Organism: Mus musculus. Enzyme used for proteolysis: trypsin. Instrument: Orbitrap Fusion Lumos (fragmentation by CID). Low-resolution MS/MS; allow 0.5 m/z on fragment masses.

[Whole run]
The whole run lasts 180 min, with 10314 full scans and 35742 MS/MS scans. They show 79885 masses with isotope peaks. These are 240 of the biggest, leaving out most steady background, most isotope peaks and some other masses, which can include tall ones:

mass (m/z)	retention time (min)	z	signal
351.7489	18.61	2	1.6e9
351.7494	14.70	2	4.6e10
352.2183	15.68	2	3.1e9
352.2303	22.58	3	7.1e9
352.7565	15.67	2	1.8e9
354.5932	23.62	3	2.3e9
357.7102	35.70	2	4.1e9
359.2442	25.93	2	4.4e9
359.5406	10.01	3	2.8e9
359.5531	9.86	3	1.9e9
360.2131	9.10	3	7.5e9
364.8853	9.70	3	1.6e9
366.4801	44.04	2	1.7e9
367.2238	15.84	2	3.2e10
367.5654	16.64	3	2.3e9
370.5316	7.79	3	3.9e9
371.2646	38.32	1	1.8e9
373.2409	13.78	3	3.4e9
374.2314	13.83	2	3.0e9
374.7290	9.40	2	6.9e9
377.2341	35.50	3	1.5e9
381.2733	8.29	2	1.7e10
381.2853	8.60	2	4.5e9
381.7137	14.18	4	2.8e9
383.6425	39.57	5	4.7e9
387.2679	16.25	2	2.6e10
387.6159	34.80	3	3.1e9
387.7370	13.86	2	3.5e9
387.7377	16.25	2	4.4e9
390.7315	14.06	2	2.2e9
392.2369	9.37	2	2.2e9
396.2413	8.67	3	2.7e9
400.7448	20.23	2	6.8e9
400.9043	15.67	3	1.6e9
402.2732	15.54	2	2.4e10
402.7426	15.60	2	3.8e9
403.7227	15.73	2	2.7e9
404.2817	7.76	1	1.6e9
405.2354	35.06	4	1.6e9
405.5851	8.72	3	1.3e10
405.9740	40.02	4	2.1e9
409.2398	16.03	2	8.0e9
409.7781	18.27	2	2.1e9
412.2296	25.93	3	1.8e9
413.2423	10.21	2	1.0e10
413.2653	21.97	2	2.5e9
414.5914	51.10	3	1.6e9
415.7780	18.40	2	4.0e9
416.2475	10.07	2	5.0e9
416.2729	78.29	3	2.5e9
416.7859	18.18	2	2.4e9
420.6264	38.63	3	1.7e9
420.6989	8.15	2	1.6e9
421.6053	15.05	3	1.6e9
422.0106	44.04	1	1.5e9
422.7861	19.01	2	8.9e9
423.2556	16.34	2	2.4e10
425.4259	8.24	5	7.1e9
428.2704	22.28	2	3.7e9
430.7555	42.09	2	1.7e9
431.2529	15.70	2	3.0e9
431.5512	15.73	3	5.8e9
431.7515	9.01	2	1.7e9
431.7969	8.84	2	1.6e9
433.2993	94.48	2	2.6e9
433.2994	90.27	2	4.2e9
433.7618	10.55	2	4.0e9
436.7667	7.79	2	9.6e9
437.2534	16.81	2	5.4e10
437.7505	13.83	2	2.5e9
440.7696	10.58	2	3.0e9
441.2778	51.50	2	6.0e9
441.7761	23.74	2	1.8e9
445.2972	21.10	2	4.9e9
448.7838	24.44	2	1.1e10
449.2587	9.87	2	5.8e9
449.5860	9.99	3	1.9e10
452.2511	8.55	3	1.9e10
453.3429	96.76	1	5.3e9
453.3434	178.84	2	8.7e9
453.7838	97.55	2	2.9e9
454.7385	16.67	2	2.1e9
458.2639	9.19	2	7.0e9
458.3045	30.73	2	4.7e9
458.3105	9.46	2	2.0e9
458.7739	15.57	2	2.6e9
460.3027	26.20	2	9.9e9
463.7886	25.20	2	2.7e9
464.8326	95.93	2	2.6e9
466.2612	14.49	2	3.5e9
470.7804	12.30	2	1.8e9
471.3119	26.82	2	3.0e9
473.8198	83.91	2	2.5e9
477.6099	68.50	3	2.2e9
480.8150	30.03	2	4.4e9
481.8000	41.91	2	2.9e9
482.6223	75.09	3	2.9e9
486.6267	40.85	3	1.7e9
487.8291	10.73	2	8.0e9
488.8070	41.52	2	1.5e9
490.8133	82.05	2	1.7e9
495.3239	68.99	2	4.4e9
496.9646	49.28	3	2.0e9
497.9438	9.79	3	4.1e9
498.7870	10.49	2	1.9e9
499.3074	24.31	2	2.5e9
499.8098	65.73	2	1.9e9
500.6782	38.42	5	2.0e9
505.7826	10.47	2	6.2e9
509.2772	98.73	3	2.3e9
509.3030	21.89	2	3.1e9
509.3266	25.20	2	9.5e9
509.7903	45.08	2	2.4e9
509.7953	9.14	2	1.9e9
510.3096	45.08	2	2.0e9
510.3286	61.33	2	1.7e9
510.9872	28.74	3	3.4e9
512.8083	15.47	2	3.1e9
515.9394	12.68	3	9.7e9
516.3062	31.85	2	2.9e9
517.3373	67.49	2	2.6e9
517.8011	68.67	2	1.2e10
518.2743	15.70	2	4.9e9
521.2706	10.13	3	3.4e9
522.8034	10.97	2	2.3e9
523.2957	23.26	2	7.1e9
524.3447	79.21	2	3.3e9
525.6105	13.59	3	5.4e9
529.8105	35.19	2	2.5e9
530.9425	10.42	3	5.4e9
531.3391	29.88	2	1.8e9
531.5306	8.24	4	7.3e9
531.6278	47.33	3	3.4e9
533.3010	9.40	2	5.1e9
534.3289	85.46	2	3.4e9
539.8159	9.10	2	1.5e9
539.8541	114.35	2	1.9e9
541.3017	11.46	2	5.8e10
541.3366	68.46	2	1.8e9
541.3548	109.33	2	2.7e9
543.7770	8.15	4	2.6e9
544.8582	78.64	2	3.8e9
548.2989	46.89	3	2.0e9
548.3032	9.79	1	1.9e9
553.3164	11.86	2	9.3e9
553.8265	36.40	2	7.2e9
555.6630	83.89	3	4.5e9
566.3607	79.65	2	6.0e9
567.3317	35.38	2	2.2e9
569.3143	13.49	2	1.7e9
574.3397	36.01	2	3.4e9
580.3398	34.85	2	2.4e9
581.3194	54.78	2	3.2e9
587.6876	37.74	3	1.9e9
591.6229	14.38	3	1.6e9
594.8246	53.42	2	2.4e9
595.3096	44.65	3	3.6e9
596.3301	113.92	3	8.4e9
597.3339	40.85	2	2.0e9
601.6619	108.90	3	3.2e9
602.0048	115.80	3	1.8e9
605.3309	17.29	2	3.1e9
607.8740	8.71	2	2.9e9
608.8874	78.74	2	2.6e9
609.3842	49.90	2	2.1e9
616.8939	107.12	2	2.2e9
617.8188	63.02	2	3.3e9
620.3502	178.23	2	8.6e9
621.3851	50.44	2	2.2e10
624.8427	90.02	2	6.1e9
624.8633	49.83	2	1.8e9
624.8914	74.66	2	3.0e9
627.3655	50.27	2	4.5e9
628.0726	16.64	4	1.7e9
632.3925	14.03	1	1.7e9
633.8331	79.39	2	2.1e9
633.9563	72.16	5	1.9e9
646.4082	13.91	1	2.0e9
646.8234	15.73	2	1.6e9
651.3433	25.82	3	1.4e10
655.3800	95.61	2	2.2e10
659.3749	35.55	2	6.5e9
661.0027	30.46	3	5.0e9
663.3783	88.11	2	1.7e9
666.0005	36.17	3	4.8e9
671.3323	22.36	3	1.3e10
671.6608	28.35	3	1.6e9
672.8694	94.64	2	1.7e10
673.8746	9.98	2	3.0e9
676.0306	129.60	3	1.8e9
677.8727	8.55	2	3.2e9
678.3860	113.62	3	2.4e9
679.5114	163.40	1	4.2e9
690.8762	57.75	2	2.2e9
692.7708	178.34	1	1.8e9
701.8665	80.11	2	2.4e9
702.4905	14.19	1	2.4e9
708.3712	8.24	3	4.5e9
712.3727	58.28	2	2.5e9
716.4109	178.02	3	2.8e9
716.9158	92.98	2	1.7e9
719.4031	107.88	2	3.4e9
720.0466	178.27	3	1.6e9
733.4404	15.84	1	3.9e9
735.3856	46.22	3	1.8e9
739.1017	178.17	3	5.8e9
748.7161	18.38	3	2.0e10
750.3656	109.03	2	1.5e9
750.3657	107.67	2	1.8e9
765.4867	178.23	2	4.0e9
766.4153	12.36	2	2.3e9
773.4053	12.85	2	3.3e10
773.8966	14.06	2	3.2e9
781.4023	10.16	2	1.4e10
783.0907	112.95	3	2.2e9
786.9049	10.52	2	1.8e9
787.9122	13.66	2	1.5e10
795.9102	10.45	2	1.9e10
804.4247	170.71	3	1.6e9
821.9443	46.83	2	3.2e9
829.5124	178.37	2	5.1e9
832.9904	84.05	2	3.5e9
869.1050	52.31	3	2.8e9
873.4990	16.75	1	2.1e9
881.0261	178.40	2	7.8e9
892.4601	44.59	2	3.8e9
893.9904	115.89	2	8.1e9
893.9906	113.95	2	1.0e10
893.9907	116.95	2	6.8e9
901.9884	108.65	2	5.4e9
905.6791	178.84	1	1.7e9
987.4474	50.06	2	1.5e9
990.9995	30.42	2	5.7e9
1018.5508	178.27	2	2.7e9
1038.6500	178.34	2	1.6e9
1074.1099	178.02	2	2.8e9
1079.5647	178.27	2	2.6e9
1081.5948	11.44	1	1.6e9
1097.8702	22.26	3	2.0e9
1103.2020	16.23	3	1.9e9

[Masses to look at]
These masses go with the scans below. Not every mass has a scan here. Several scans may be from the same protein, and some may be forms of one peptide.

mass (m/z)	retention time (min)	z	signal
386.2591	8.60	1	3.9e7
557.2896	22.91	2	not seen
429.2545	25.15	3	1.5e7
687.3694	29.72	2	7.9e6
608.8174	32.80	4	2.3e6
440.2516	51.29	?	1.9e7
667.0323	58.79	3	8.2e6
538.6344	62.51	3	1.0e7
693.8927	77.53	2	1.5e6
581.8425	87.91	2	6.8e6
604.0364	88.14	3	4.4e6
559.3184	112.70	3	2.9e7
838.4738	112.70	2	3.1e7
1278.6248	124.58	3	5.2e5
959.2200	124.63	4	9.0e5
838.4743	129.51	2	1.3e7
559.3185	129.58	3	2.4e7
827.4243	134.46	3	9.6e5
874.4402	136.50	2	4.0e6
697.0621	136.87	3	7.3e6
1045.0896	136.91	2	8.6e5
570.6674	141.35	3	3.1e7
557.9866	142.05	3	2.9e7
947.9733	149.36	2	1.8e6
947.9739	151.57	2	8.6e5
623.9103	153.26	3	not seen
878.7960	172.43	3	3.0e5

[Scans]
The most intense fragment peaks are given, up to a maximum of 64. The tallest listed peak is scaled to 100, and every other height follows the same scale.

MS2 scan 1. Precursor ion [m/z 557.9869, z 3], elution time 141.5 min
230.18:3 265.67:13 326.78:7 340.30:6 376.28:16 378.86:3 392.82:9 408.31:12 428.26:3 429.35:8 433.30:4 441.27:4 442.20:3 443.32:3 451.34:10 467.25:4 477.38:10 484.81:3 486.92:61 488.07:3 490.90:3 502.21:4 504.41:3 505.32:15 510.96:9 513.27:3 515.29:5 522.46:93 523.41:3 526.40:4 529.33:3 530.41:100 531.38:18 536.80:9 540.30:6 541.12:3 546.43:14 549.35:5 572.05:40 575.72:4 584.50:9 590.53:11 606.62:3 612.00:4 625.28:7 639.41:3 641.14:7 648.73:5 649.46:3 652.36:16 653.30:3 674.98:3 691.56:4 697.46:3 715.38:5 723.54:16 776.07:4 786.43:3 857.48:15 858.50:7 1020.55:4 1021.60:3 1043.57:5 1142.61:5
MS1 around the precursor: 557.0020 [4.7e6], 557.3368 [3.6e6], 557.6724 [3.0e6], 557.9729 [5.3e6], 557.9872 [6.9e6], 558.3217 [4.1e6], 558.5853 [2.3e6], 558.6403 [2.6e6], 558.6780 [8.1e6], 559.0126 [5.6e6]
Assigned peaks:
* 376.28 = y1
* 433.30 = y2
* 451.34 = b6++
* 486.92 = b7++
* 522.46 = b8++
* 529.33 = b3
* 530.41 = y3
* 531.38 = y3 13C
* 572.05 = b9++
* 697.46 = b5-H2O
* 715.38 = b5
* 1043.57 = b8
* 1142.61 = b9
Best candidate: (+229.16)-DSPSVWAAVPGK(+229.16) [almost certain]
Source protein: Profilin-1 (Pfn1, P62962)

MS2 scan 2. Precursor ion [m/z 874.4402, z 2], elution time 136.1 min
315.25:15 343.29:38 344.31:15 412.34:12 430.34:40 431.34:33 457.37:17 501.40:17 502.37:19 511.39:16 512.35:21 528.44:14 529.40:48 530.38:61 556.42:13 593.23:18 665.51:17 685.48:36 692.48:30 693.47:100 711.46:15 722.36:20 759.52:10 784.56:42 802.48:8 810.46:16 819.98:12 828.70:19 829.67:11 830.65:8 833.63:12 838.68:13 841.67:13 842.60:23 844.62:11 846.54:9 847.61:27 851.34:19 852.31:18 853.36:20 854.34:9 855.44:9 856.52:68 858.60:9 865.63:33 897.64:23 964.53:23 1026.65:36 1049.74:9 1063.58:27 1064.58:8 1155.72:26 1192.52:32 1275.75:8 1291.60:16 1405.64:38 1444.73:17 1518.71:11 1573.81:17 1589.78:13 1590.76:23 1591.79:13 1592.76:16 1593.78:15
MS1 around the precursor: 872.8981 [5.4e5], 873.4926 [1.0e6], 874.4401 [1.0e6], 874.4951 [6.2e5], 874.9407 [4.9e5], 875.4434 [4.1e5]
Assigned peaks:
* 315.25 = a1
* 343.29 = b1
* 457.37 = b2
* 528.44 = a3
* 556.42 = b3
* 593.23 = y4
* 685.48 = b4
* 722.36 = y5
* 784.56 = b5
* 851.34 = y6
* 865.63 = precursor-H2O++
* 897.64 = b6
* 964.53 = y7
* 1026.65 = b7
* 1063.58 = y8
* 1064.58 = y8 13C
* 1155.72 = b8
* 1192.52 = y9
* 1291.60 = y10
* 1405.64 = y11
* 1444.73 = b10
* 1573.81 = b11
Best candidate: (+229.16)-LNVEVIEEC(+57.02)EER [almost certain]
Source protein: Cone cGMP-specific 3',5'-cyclic phosphodiesterase subunit alpha' (Pde6c, Q91ZQ1)

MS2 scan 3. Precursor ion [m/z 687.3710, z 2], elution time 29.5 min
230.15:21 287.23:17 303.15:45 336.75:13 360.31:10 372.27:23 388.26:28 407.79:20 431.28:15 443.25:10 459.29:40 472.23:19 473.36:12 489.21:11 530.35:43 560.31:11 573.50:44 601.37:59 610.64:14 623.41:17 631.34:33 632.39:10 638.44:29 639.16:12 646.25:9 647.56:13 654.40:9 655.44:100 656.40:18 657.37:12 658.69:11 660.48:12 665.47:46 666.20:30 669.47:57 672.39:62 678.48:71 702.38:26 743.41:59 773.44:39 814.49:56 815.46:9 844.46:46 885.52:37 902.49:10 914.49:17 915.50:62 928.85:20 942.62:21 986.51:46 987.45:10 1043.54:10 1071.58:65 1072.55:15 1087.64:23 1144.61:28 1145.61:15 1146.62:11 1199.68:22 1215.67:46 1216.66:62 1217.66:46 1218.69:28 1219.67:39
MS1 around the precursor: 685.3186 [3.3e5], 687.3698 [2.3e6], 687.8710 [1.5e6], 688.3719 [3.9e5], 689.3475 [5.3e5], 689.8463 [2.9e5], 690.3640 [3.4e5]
Assigned peaks:
* 287.23 = b1
* 303.15 = y3
* 360.31 = a2
* 388.26 = b2
* 431.28 = a3
* 459.29 = b3
* 472.23 = y5-NH3
* 489.21 = y5
* 530.35 = b4
* 560.31 = y6
* 601.37 = b5
* 631.34 = y7
* 632.39 = y7 13C
* 654.40 = b6-H2O
* 672.39 = b6
* 678.48 = precursor-H2O++
* 702.38 = y8
* 743.41 = b7
* 773.44 = y9
* 814.49 = b8
* 815.46 = b8 13C
* 844.46 = y10
* 885.52 = b9
* 915.50 = y11
* 942.62 = b10
* 986.51 = y12
* 987.45 = y12 13C
* 1071.58 = b11
* 1072.55 = b11 13C
* 1087.64 = y13
* 1199.68 = b13
Best candidate: (+229.16)-GTAAAAAAAGEGAR [almost certain]
Source protein: Magnesium transporter NIPA1 (Nipa1, Q8BHK1)

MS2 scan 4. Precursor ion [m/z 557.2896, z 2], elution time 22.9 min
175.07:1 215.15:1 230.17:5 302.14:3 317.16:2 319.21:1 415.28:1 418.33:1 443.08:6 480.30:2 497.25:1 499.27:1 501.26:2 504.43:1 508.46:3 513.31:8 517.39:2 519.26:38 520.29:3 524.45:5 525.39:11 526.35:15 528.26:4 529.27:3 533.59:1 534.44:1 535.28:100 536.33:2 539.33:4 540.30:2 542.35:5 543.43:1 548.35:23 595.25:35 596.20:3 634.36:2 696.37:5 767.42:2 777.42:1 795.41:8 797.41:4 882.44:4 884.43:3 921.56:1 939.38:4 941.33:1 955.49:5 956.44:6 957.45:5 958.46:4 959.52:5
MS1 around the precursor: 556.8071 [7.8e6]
Assigned peaks:
* 175.07 = y1
* 302.14 = y3-NH3
* 317.16 = b1
* 319.21 = y3
* 519.26 = y5
* 520.29 = y5 13C
* 548.35 = precursor-H2O++
* 595.25 = b3
* 596.20 = b3 13C
* 696.37 = b4
* 795.41 = b5
* 797.41 = y7
* 882.44 = b6
* 939.38 = b7
Best candidate: (+229.16)-SYDTVSGR [almost certain]
Source protein: a variant or close relative of Band 4.1-like protein 3 (Epb41l3, Q9WV92)

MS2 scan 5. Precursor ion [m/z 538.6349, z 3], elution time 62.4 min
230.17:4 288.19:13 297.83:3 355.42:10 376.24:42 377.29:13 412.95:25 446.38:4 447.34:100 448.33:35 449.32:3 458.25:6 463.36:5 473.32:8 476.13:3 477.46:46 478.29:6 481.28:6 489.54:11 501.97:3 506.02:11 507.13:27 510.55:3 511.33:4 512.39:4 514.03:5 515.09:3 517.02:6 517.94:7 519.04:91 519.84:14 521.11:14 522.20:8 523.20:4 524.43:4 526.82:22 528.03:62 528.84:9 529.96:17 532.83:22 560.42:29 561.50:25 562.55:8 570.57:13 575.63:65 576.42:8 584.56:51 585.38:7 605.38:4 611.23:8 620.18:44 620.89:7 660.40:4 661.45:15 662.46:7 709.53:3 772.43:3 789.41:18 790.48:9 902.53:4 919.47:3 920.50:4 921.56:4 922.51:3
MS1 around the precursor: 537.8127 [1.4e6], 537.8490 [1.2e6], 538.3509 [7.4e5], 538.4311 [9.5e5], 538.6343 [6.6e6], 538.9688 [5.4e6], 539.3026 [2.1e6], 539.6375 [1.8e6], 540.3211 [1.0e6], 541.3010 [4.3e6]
Assigned peaks:
* 355.42 = b4++
* 376.24 = y1
* 377.29 = y1 13C
* 412.95 = b5++
* 447.34 = y2
* 448.33 = y2 13C
* 463.36 = b2-H2O
* 477.46 = b6++
* 481.28 = b2
* 519.04 = b7-H2O++
* 528.03 = b7++
* 532.83 = precursor-H2O+++
* 560.42 = y3
* 584.56 = b8++
* 620.18 = b9++
* 661.45 = y4
* 662.46 = y4 13C
* 709.53 = b4
Best candidate: (+229.16)-NHLDDETLAK(+229.16) [almost certain]
Source protein: Nuclear receptor ROR-beta (Rorb, Q8R1B8)

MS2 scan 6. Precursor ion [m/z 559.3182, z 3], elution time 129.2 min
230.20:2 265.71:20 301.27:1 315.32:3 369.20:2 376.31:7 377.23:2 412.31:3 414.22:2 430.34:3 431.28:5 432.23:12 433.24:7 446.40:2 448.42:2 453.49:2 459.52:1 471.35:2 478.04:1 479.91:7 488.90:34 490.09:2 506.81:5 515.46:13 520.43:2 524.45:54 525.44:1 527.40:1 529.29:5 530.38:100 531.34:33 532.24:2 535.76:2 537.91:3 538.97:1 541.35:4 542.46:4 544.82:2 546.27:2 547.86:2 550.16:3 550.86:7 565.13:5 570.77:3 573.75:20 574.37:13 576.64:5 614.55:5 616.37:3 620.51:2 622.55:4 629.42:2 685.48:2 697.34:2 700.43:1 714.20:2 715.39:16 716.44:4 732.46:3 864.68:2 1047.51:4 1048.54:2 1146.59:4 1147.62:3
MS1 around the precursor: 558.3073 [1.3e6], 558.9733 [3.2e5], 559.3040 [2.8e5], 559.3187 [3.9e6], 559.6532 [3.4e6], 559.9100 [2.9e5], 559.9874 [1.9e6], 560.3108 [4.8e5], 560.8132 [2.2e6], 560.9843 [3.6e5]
Compared with scan 1, this peptide measures about 3.99 Da heavier. Recurring here: scan 1's b3, b5, y1 and y3. Moved by the same mass, divided by the ion's charge: that scan's b7++ to 488.90, b8 to 1047.51, b8++ to 524.45, b9 to 1146.59, b9++ to 573.75.
Assigned peaks:
* 265.71 = y3++
* 315.32 = y4++
* 376.31 = y1
* 377.23 = y1 13C
* 432.23 = b2
* 479.91 = b7-H2O++
* 488.90 = b7++
* 515.46 = b8-H2O++
* 524.45 = b8++
* 529.29 = b3
* 530.38 = y3
* 531.34 = y3 13C
* 573.75 = b9++
* 574.37 = y9++
* 616.37 = b4
* 629.42 = y4
* 715.39 = b5
* 716.44 = b5 13C
* 1047.51 = b8
* 1048.54 = b8 13C
* 1146.59 = b9
Best candidate: (+229.16)-DSPSVW(+3.99)AAVPGK(+229.16) [highly likely]
Source protein: Profilin-1 (Pfn1, P62962)

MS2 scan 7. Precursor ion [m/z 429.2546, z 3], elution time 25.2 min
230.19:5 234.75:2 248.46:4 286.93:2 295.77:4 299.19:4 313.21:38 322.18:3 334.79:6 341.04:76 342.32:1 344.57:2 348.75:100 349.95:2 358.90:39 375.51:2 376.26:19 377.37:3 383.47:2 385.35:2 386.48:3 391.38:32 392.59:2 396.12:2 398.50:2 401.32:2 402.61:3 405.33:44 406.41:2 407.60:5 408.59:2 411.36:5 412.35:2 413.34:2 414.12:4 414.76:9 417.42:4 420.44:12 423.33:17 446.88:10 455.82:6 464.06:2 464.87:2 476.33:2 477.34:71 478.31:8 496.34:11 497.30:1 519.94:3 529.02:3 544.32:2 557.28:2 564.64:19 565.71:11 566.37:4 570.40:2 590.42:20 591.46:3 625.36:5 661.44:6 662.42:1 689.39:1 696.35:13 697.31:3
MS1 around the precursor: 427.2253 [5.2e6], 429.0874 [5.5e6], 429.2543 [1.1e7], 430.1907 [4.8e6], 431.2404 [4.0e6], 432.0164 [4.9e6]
Assigned peaks:
* 313.21 = b3++
* 348.75 = b4++
* 376.26 = y1
* 377.37 = y1 13C
* 405.33 = b5++
* 423.33 = precursor-H2O+++
* 446.88 = b6-H2O++
* 477.34 = y2
* 496.34 = b2
* 497.30 = b2 13C
* 590.42 = y3
* 591.46 = y3 13C
* 625.36 = b3
* 661.44 = y4
* 662.42 = y4 13C
* 696.35 = b4
* 697.31 = b4 13C
Best candidate: (+229.16)-EHEAITK(+229.16) [almost certain]
Source protein: Histone acetyltransferase KAT8 (Kat8, Q9D1P2)

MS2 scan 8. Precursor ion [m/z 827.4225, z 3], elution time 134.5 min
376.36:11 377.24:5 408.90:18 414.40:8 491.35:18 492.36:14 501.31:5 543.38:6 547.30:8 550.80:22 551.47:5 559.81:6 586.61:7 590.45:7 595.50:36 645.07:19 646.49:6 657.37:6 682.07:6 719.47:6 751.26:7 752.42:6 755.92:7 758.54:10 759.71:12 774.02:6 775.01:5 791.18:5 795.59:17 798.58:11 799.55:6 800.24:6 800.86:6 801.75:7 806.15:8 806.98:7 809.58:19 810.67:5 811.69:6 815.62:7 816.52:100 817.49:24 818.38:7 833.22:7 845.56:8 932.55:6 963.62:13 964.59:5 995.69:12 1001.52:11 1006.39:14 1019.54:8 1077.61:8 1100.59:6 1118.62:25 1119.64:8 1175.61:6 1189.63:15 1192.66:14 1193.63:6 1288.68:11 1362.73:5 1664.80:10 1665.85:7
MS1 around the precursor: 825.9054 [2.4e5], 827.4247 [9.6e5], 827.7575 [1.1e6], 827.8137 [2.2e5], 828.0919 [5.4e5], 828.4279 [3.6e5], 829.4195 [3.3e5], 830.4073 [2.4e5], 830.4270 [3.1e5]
Assigned peaks:
* 376.36 = y1
* 408.90 = y5++
* 414.40 = b2
* 491.35 = y2
* 543.38 = b3
* 550.80 = b9-H2O++
* 559.81 = b9++
* 590.45 = y3
* 595.50 = b10++
* 645.07 = b11++
* 646.49 = y9++
* 657.37 = b4
* 682.07 = y10++
* 719.47 = y4
* 758.54 = b5
* 759.71 = b13++
* 798.58 = y5-H2O
* 809.58 = y13-H2O++
* 816.52 = y5
* 845.56 = b6
* 932.55 = b7
* 963.62 = y6
* 964.59 = y6 13C
* 995.69 = b17++
* 1001.52 = b8-H2O
* 1019.54 = b8
* 1077.61 = y7
* 1100.59 = b9-H2O
* 1118.62 = b9
* 1119.64 = b9 13C
* 1175.61 = y8-NH3
* 1189.63 = b10
* 1192.66 = y8
* 1193.63 = y8 13C
* 1288.68 = b11
* 1362.73 = y10
* 1664.80 = b14
* 1665.85 = b14 13C
Best candidate: (+229.16)-SPENTSSSVAVDNFPEVDK(+229.16) [almost certain]
Source protein: Coiled-coil domain-containing protein 186 (Ccdc186, Q8C9S4)

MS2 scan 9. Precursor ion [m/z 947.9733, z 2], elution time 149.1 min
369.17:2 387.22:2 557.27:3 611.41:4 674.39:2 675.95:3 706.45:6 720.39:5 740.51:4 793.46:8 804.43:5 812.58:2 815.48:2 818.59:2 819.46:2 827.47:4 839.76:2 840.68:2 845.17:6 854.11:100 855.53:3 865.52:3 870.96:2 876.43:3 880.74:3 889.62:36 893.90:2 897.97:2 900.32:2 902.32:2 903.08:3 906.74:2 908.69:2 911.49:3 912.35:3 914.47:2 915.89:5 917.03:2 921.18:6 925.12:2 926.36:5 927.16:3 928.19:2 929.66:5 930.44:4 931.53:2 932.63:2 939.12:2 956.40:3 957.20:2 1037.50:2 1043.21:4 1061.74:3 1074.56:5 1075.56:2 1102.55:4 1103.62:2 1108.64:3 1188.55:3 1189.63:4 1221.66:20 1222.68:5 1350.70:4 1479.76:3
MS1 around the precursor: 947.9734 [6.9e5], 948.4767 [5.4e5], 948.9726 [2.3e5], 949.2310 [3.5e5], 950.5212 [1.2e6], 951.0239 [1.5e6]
Assigned peaks:
* 387.22 = a2
* 674.39 = y6
* 706.45 = b4
* 793.46 = b5
* 1037.50 = b7
* 1102.55 = y10
* 1103.62 = y10 13C
* 1108.64 = b8
* 1189.63 = y11
* 1221.66 = b9
* 1222.68 = b9 13C
* 1350.70 = b10
* 1479.76 = b11
Best candidate: (+229.16)-QGQYSPM(+15.99)AIEEQVAV [about even]; else (+229.16)-QGQYSP(+15.99)MAIEEQVAV [less likely]
Positional isomers that this scan does not fully resolve.
Source protein: ATP synthase F(1) complex subunit alpha, mitochondrial (Atp5f1a, Q03265)

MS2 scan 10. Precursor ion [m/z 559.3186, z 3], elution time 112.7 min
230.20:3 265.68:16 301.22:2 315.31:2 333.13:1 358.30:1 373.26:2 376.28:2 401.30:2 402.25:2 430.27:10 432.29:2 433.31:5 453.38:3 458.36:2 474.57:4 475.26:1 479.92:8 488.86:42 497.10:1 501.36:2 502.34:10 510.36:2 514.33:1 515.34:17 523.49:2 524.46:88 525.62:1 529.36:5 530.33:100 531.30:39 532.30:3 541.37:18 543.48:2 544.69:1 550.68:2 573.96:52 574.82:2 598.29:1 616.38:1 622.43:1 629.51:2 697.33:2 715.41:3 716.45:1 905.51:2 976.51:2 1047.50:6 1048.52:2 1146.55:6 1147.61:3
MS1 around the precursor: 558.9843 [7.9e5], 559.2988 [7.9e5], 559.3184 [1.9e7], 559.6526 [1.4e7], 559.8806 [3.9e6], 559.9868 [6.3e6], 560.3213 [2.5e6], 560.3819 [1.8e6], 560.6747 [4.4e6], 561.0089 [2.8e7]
Same precursor as scan 6, but 17 min earlier. Shared peaks include scan 6's b7++, b8, b8++, b9, b9++, y3, y3++ and y4.
Assigned peaks:
* 265.68 = y3++
* 433.31 = y2
* 453.38 = b6++
* 479.92 = b7-H2O++
* 488.86 = b7++
* 501.36 = a3
* 515.34 = b8-H2O++
* 524.46 = b8++
* 529.36 = b3
* 530.33 = y3
* 531.30 = y3 13C
* 573.96 = b9++
* 629.51 = y4
* 697.33 = b5-H2O
* 715.41 = b5
* 716.45 = b5 13C
* 976.51 = b7
* 1047.50 = b8
* 1048.52 = b8 13C
* 1146.55 = b9
Best candidate: (+229.16)-DSPSVW(+3.99)AAVPGK(+229.16) [highly likely]
Source protein: Profilin-1 (Pfn1, P62962)

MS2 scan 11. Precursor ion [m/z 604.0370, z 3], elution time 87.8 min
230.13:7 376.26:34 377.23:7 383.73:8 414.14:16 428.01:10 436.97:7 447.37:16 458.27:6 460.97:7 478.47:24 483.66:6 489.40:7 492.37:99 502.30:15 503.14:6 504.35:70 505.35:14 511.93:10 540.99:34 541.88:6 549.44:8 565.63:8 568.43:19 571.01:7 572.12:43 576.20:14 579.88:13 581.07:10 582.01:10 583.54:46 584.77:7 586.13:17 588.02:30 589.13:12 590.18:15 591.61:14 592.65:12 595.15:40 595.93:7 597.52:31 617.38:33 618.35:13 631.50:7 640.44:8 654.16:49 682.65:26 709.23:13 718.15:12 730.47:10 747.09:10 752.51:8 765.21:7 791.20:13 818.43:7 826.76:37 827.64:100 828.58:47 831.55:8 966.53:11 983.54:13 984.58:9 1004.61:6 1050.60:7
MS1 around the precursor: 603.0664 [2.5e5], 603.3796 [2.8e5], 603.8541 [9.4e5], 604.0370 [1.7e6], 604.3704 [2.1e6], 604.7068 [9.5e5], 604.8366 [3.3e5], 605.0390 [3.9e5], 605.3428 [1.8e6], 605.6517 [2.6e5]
Assigned peaks:
* 376.26 = y1
* 377.23 = y1 13C
* 428.01 = b7++
* 447.37 = y2
* 492.37 = b8++
* 504.35 = y3
* 505.35 = y3 13C
* 540.99 = b9++
* 597.52 = b10++
* 617.38 = y4
* 618.35 = y4 13C
* 654.16 = b11++
* 682.65 = b12++
* 718.15 = b13++
* 730.47 = y5
* 827.64 = y6
* 828.58 = y6 13C
* 966.53 = b8-NH3
* 983.54 = b8
* 984.58 = b8 13C
Best candidate: (+229.16)-ASRPAAAEPLLGAK(+229.16) [almost certain]
Source protein: Vesicle transport protein SFT2C (Sft2d3, Q9CSV6)

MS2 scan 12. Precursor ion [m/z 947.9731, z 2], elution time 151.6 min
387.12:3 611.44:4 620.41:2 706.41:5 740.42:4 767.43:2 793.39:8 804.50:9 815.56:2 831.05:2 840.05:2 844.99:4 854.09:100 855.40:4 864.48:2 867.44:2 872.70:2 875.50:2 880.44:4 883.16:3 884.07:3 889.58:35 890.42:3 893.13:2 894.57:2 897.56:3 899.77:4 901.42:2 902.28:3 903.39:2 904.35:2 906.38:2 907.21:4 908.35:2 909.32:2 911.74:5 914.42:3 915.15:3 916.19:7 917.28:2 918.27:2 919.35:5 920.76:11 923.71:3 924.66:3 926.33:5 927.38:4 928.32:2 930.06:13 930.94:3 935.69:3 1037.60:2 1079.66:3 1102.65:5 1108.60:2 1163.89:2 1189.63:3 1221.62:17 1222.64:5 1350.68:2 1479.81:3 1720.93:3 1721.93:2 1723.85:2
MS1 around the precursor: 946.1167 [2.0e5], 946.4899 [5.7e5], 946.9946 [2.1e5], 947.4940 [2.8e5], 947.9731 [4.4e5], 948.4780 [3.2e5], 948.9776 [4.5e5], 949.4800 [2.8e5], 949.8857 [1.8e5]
Assigned peaks:
* 706.41 = b4
* 793.39 = b5
* 1037.60 = b7
* 1102.65 = y10
* 1108.60 = b8
* 1189.63 = y11
* 1221.62 = b9
* 1222.64 = b9 13C
* 1350.68 = b10
* 1479.81 = b11
Best candidate: (+229.16)-QGQYSPM(+15.99)AIEEQVAV [more likely than not]; else (+229.16)-QGQYSP(+15.99)MAIEEQVAV [less likely]
Positional isomers that this scan does not fully resolve.
Source protein: ATP synthase F(1) complex subunit alpha, mitochondrial (Atp5f1a, Q03265)

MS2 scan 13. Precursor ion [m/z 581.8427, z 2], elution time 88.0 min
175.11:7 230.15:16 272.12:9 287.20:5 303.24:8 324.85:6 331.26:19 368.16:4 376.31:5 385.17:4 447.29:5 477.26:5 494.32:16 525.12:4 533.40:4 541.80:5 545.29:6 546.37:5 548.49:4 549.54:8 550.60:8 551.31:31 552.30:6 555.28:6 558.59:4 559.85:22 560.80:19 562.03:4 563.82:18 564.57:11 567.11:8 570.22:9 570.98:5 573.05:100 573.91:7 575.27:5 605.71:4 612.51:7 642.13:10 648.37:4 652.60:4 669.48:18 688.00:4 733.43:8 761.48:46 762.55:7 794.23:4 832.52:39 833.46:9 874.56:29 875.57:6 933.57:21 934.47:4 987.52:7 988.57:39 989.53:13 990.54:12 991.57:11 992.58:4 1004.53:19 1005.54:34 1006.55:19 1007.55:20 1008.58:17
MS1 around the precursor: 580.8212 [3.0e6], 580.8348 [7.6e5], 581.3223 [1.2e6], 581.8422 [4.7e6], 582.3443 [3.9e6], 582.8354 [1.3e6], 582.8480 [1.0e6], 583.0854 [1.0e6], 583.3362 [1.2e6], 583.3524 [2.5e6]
Assigned peaks:
* 175.11 = y1
* 272.12 = y2-NH3
* 303.24 = a1
* 331.26 = b1
* 385.17 = y3-NH3
* 494.32 = b2
* 533.40 = b3-H2O
* 551.31 = b3
* 552.30 = b3 13C
* 573.05 = precursor-H2O++
* 612.51 = y5
* 648.37 = b4
* 669.48 = y6
* 733.43 = a5
* 761.48 = b5
* 762.55 = b5 13C
* 832.52 = y7
* 833.46 = y7 13C
* 874.56 = b6
* 875.57 = b6 13C
* 988.57 = b7
* 989.53 = b7 13C
Best candidate: (+229.16)-TYGPLLNR [almost certain]
Source protein: Calcium-binding protein 4 (Cabp4, Q8VHC5)

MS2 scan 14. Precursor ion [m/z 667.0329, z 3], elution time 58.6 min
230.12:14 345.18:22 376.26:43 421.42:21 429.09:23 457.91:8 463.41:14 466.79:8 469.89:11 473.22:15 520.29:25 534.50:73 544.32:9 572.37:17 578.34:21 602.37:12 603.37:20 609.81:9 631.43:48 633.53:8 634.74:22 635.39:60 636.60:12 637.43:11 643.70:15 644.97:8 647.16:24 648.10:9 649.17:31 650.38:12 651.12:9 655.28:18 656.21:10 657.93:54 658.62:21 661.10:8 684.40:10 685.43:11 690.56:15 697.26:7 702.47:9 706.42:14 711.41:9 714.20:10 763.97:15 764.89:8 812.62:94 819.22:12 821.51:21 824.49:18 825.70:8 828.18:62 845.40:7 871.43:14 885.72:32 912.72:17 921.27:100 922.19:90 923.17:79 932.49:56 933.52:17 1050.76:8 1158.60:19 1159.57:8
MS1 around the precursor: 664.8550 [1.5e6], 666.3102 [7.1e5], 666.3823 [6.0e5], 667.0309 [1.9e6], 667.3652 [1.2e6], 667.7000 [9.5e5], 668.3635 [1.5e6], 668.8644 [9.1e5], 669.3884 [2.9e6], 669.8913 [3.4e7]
Assigned peaks:
* 345.18 = b1
* 376.26 = y1
* 421.42 = b5++
* 457.91 = y6-H2O++
* 466.79 = y6++
* 469.89 = b6++
* 473.22 = b2
* 534.50 = b7++
* 544.32 = a3
* 572.37 = b3
* 578.34 = y3
* 657.93 = y9++
* 661.10 = precursor-H2O+++
* 685.43 = b4
* 702.47 = b10-H2O++
* 706.42 = y4
* 711.41 = b10++
* 763.97 = y11++
* 812.62 = b12++
* 824.49 = b5-NH3
* 828.18 = y12++
* 932.49 = y6
* 933.52 = y6 13C
* 1158.60 = y8
* 1159.57 = y8 13C
Best candidate: (+229.16)-DQVLRPEPEQSDK(+229.16) [almost certain]
Source protein: Crystallin beta-gamma domain containing 1 (Crybg1, A0A0G2JG52)

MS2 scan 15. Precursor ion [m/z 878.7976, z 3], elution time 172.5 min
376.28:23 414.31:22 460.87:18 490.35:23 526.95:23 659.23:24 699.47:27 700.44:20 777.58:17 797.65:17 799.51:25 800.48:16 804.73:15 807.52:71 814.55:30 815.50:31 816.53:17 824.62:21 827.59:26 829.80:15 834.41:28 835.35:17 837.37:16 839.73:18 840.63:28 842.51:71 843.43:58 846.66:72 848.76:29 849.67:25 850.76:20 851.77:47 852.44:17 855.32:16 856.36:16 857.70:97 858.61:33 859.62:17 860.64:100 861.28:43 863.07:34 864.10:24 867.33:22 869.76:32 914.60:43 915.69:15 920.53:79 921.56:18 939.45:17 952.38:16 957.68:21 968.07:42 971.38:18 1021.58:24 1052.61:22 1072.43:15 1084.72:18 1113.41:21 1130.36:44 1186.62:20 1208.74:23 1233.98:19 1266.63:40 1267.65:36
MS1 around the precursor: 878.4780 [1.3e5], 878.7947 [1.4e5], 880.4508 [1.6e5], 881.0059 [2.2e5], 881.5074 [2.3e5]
Assigned peaks: none made
Best candidate: no confident match

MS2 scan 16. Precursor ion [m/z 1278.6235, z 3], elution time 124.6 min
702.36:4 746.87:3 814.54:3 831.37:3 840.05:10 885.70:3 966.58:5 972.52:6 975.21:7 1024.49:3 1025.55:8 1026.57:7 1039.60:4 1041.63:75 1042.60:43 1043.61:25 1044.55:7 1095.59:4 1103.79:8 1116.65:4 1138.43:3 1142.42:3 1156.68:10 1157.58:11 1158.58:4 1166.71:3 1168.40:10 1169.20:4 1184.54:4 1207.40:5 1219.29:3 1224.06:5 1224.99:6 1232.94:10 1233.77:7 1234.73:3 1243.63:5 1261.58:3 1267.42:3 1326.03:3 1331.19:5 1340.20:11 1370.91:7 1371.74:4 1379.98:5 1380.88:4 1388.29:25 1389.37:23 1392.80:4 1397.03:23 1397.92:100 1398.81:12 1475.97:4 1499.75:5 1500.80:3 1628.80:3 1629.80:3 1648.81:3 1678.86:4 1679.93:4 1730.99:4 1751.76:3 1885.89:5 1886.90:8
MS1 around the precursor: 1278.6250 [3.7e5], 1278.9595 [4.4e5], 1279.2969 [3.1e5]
Assigned peaks:
* 702.36 = y3
* 814.54 = b5
* 840.05 = b14++
* 885.70 = b6
* 972.52 = b7
* 975.21 = b17++
* 1025.55 = b8-H2O
* 1041.63 = y6
* 1042.60 = y6 13C
* 1103.79 = b20++
* 1156.68 = y7
* 1168.40 = b21++
* 1232.94 = b22++
* 1370.91 = y9
* 1371.74 = y9 13C
* 1388.29 = b25-H2O++
* 1397.03 = b25++
* 1499.75 = y10
* 1500.80 = y10 13C
* 1628.80 = y11
* 1629.80 = y11 13C
* 1678.86 = b14
* 1679.93 = b14 13C
* 1885.89 = y14
Best candidate: (+229.16)-QLNQTASAPNHTADNGVGAEEETLDPNQYYK(+229.16) [highly likely]
Source protein: Lysine--tRNA ligase (Kars1, Q99MN1)

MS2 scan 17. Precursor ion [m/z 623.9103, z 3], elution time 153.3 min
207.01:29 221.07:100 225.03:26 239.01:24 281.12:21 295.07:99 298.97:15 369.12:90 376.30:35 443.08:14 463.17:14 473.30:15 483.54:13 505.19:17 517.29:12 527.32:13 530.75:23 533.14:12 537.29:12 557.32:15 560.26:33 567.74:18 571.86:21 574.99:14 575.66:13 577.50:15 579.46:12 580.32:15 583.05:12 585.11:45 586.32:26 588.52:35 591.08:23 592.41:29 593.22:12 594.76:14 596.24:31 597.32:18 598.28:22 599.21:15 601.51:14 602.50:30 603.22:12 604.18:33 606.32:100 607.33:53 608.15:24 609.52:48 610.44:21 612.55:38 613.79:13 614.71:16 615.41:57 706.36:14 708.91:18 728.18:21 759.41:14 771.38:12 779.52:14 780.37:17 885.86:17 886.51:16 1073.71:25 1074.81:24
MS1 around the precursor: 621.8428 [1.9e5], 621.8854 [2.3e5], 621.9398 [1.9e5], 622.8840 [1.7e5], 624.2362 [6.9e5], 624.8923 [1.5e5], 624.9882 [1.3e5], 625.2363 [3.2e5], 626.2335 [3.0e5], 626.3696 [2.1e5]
Assigned peaks: none made
Best candidate: no confident match

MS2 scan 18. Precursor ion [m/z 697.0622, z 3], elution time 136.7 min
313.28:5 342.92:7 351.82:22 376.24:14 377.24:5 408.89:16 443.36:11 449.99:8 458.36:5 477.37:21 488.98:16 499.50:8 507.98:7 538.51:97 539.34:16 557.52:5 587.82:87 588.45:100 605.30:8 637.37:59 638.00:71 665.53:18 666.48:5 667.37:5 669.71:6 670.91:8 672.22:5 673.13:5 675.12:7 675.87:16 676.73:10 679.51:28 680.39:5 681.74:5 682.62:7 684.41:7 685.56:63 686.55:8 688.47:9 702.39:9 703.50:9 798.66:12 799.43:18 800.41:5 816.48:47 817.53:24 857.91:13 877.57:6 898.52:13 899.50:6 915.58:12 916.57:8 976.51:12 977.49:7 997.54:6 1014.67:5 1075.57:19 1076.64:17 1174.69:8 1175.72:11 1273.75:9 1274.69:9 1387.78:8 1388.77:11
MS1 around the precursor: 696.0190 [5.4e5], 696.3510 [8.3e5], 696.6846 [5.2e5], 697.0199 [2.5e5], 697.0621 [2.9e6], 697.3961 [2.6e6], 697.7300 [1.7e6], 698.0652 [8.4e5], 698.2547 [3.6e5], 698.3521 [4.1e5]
Assigned peaks:
* 351.82 = y4++
* 376.24 = y1
* 377.24 = y1 13C
* 408.89 = y5++
* 458.36 = y6++
* 477.37 = y2
* 488.98 = b7++
* 507.98 = y7++
* 538.51 = b8++
* 557.52 = y8++
* 587.82 = b9++
* 605.30 = y3
* 637.37 = b10++
* 684.41 = y4-H2O
* 685.56 = b11-H2O++
* 702.39 = y4
* 799.43 = y5-NH3
* 800.41 = y5-NH3 13C
* 816.48 = y5
* 817.53 = y5 13C
* 857.91 = b14++
* 877.57 = b6
* 898.52 = y6-NH3
* 899.50 = y6-NH3 13C
* 915.58 = y6
* 916.57 = y6 13C
* 976.51 = b7
* 977.49 = b7 13C
* 1014.67 = y7
* 1075.57 = b8
* 1174.69 = b9
* 1273.75 = b10
* 1387.78 = b11
Best candidate: (+229.16)-GTLTDC(+57.02)VVVVNPQTK(+229.16) [almost certain]
Source protein: Heterogeneous nuclear ribonucleoprotein A0 (Hnrnpa0, Q9CX86)

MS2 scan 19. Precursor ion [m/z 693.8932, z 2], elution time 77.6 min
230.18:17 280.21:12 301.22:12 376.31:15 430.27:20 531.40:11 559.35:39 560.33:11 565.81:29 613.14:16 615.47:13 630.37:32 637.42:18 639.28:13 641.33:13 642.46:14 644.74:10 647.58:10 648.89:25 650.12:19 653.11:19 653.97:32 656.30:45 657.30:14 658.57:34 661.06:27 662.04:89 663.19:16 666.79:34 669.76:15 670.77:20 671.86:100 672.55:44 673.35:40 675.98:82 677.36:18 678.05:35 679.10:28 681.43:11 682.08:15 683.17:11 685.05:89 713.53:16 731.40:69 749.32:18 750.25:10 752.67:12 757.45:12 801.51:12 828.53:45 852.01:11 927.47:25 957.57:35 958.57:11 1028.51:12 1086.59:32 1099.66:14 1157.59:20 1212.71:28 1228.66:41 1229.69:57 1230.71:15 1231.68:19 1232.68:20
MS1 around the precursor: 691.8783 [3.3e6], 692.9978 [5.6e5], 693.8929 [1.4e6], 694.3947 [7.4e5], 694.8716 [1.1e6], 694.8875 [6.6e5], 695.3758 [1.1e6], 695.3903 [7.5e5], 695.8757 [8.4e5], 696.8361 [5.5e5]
Assigned peaks:
* 280.21 = y5++
* 301.22 = b1
* 430.27 = b2
* 531.40 = a3
* 559.35 = y5 or b3
* 630.37 = b4
* 656.30 = y6
* 657.30 = y6 13C
* 685.05 = precursor-H2O++
* 731.40 = b5
* 757.45 = y7
* 828.53 = y8
* 927.47 = b7
* 957.57 = y9
* 958.57 = y9 13C
* 1028.51 = b8
* 1086.59 = y10
* 1099.66 = b9
* 1212.71 = b10
Best candidate: (+229.16)-AEEATPVTALR [almost certain]
Source protein: Band 4.1-like protein 3 (Epb41l3, Q9WV92)

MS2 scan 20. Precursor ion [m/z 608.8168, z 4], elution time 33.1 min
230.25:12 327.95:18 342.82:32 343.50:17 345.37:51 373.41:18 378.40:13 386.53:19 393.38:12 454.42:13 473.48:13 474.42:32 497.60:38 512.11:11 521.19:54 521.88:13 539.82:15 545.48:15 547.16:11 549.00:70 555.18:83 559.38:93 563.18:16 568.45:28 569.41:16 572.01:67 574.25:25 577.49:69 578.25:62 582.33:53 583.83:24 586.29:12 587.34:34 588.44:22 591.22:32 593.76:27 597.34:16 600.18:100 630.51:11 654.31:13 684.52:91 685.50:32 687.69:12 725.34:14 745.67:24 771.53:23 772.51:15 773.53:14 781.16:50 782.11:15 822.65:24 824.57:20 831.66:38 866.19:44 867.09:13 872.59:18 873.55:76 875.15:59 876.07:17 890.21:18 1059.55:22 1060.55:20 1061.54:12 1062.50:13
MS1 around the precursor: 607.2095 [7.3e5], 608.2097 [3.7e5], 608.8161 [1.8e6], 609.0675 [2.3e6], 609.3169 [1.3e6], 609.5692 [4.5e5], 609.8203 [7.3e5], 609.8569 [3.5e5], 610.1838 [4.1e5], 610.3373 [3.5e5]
Assigned peaks:
* 327.95 = b4++
* 342.82 = y6++
* 373.41 = y3
* 386.53 = y7++
* 454.42 = b2
* 474.42 = y4
* 497.60 = b12+++ or a3
* 547.16 = b8++
* 587.34 = y5
* 593.76 = y11++ or y17+++
* 654.31 = b4
* 684.52 = y6
* 685.50 = y6 13C
* 687.69 = b18+++ or b11++
* 745.67 = b12++
* 771.53 = y7
* 772.51 = y7 13C
* 781.16 = b13++
* 822.65 = b14-H2O++
* 831.66 = b14++
* 866.19 = b15-H2O++
* 872.59 = y8
* 875.15 = b15++
* 890.21 = y17++
Best candidate: (+229.16)-SHAEGPQRPGQDATSPLTPTR [almost certain]
Source protein: Crystallin beta-gamma domain containing 1 (Crybg1, A0A0G2JG52)

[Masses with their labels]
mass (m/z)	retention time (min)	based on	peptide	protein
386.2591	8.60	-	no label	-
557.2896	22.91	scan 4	(+229.16)-SYDTVSGR	a variant or close relative of Epb41l3
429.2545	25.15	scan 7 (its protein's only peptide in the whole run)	(+229.16)-EHEAITK(+229.16)	Kat8 (rests on one peptide)
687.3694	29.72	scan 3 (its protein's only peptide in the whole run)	(+229.16)-GTAAAAAAAGEGAR	Nipa1 (rests on one peptide)
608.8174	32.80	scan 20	(+229.16)-SHAEGPQRPGQDATSPLTPTR	Crybg1
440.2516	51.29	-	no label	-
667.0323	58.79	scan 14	(+229.16)-DQVLRPEPEQSDK(+229.16)	Crybg1
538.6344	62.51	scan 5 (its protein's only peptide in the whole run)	(+229.16)-NHLDDETLAK(+229.16)	Rorb (rests on one peptide)
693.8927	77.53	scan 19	(+229.16)-AEEATPVTALR	Epb41l3
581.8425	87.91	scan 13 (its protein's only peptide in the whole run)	(+229.16)-TYGPLLNR	Cabp4 (rests on one peptide)
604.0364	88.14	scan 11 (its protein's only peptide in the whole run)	(+229.16)-ASRPAAAEPLLGAK(+229.16)	Sft2d3 (rests on one peptide)
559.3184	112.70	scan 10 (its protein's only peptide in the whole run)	(+229.16)-DSPSVW(+3.99)AAVPGK(+229.16)	Pfn1 (rests on one peptide)
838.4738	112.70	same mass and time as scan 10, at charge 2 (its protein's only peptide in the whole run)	(+229.16)-DSPSVW(+3.99)AAVPGK(+229.16)	Pfn1 (rests on one peptide)
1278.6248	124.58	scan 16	(+229.16)-QLNQTASAPNHTADNGVGAEEETLDPNQYYK(+229.16)	Kars1
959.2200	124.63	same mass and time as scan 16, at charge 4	(+229.16)-QLNQTASAPNHTADNGVGAEEETLDPNQYYK(+229.16)	Kars1
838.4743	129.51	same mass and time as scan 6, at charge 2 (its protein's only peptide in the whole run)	(+229.16)-DSPSVW(+3.99)AAVPGK(+229.16)	Pfn1 (rests on one peptide)
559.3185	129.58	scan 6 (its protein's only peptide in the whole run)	(+229.16)-DSPSVW(+3.99)AAVPGK(+229.16)	Pfn1 (rests on one peptide)
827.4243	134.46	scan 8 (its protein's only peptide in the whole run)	(+229.16)-SPENTSSSVAVDNFPEVDK(+229.16)	Ccdc186 (rests on one peptide)
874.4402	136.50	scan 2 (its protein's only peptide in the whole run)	(+229.16)-LNVEVIEEC(+57.02)EER	Pde6c (rests on one peptide)
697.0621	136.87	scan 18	(+229.16)-GTLTDC(+57.02)VVVVNPQTK(+229.16)	Hnrnpa0
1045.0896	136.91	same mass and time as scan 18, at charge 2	(+229.16)-GTLTDC(+57.02)VVVVNPQTK(+229.16)	Hnrnpa0
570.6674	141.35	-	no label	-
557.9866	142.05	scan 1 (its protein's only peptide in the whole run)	(+229.16)-DSPSVWAAVPGK(+229.16)	Pfn1 (rests on one peptide)
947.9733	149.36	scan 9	(+229.16)-QGQYSPM(+15.99)AIEEQVAV (site uncertain)	Atp5f1a
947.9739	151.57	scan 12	(+229.16)-QGQYSPM(+15.99)AIEEQVAV (site uncertain)	Atp5f1a
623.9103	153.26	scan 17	no label	-
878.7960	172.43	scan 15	no label	-

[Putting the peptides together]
- Scans 4 and 19: 2 peptides of Band 4.1-like protein 3 (Epb41l3, Q9WV92) or of its close relatives.
- Scans 14 and 20: 2 peptides of Crystallin beta-gamma domain containing 1 (Crybg1, A0A0G2JG52). These scans cover residues 724-736 and 1012-1032 of its 2065 residues.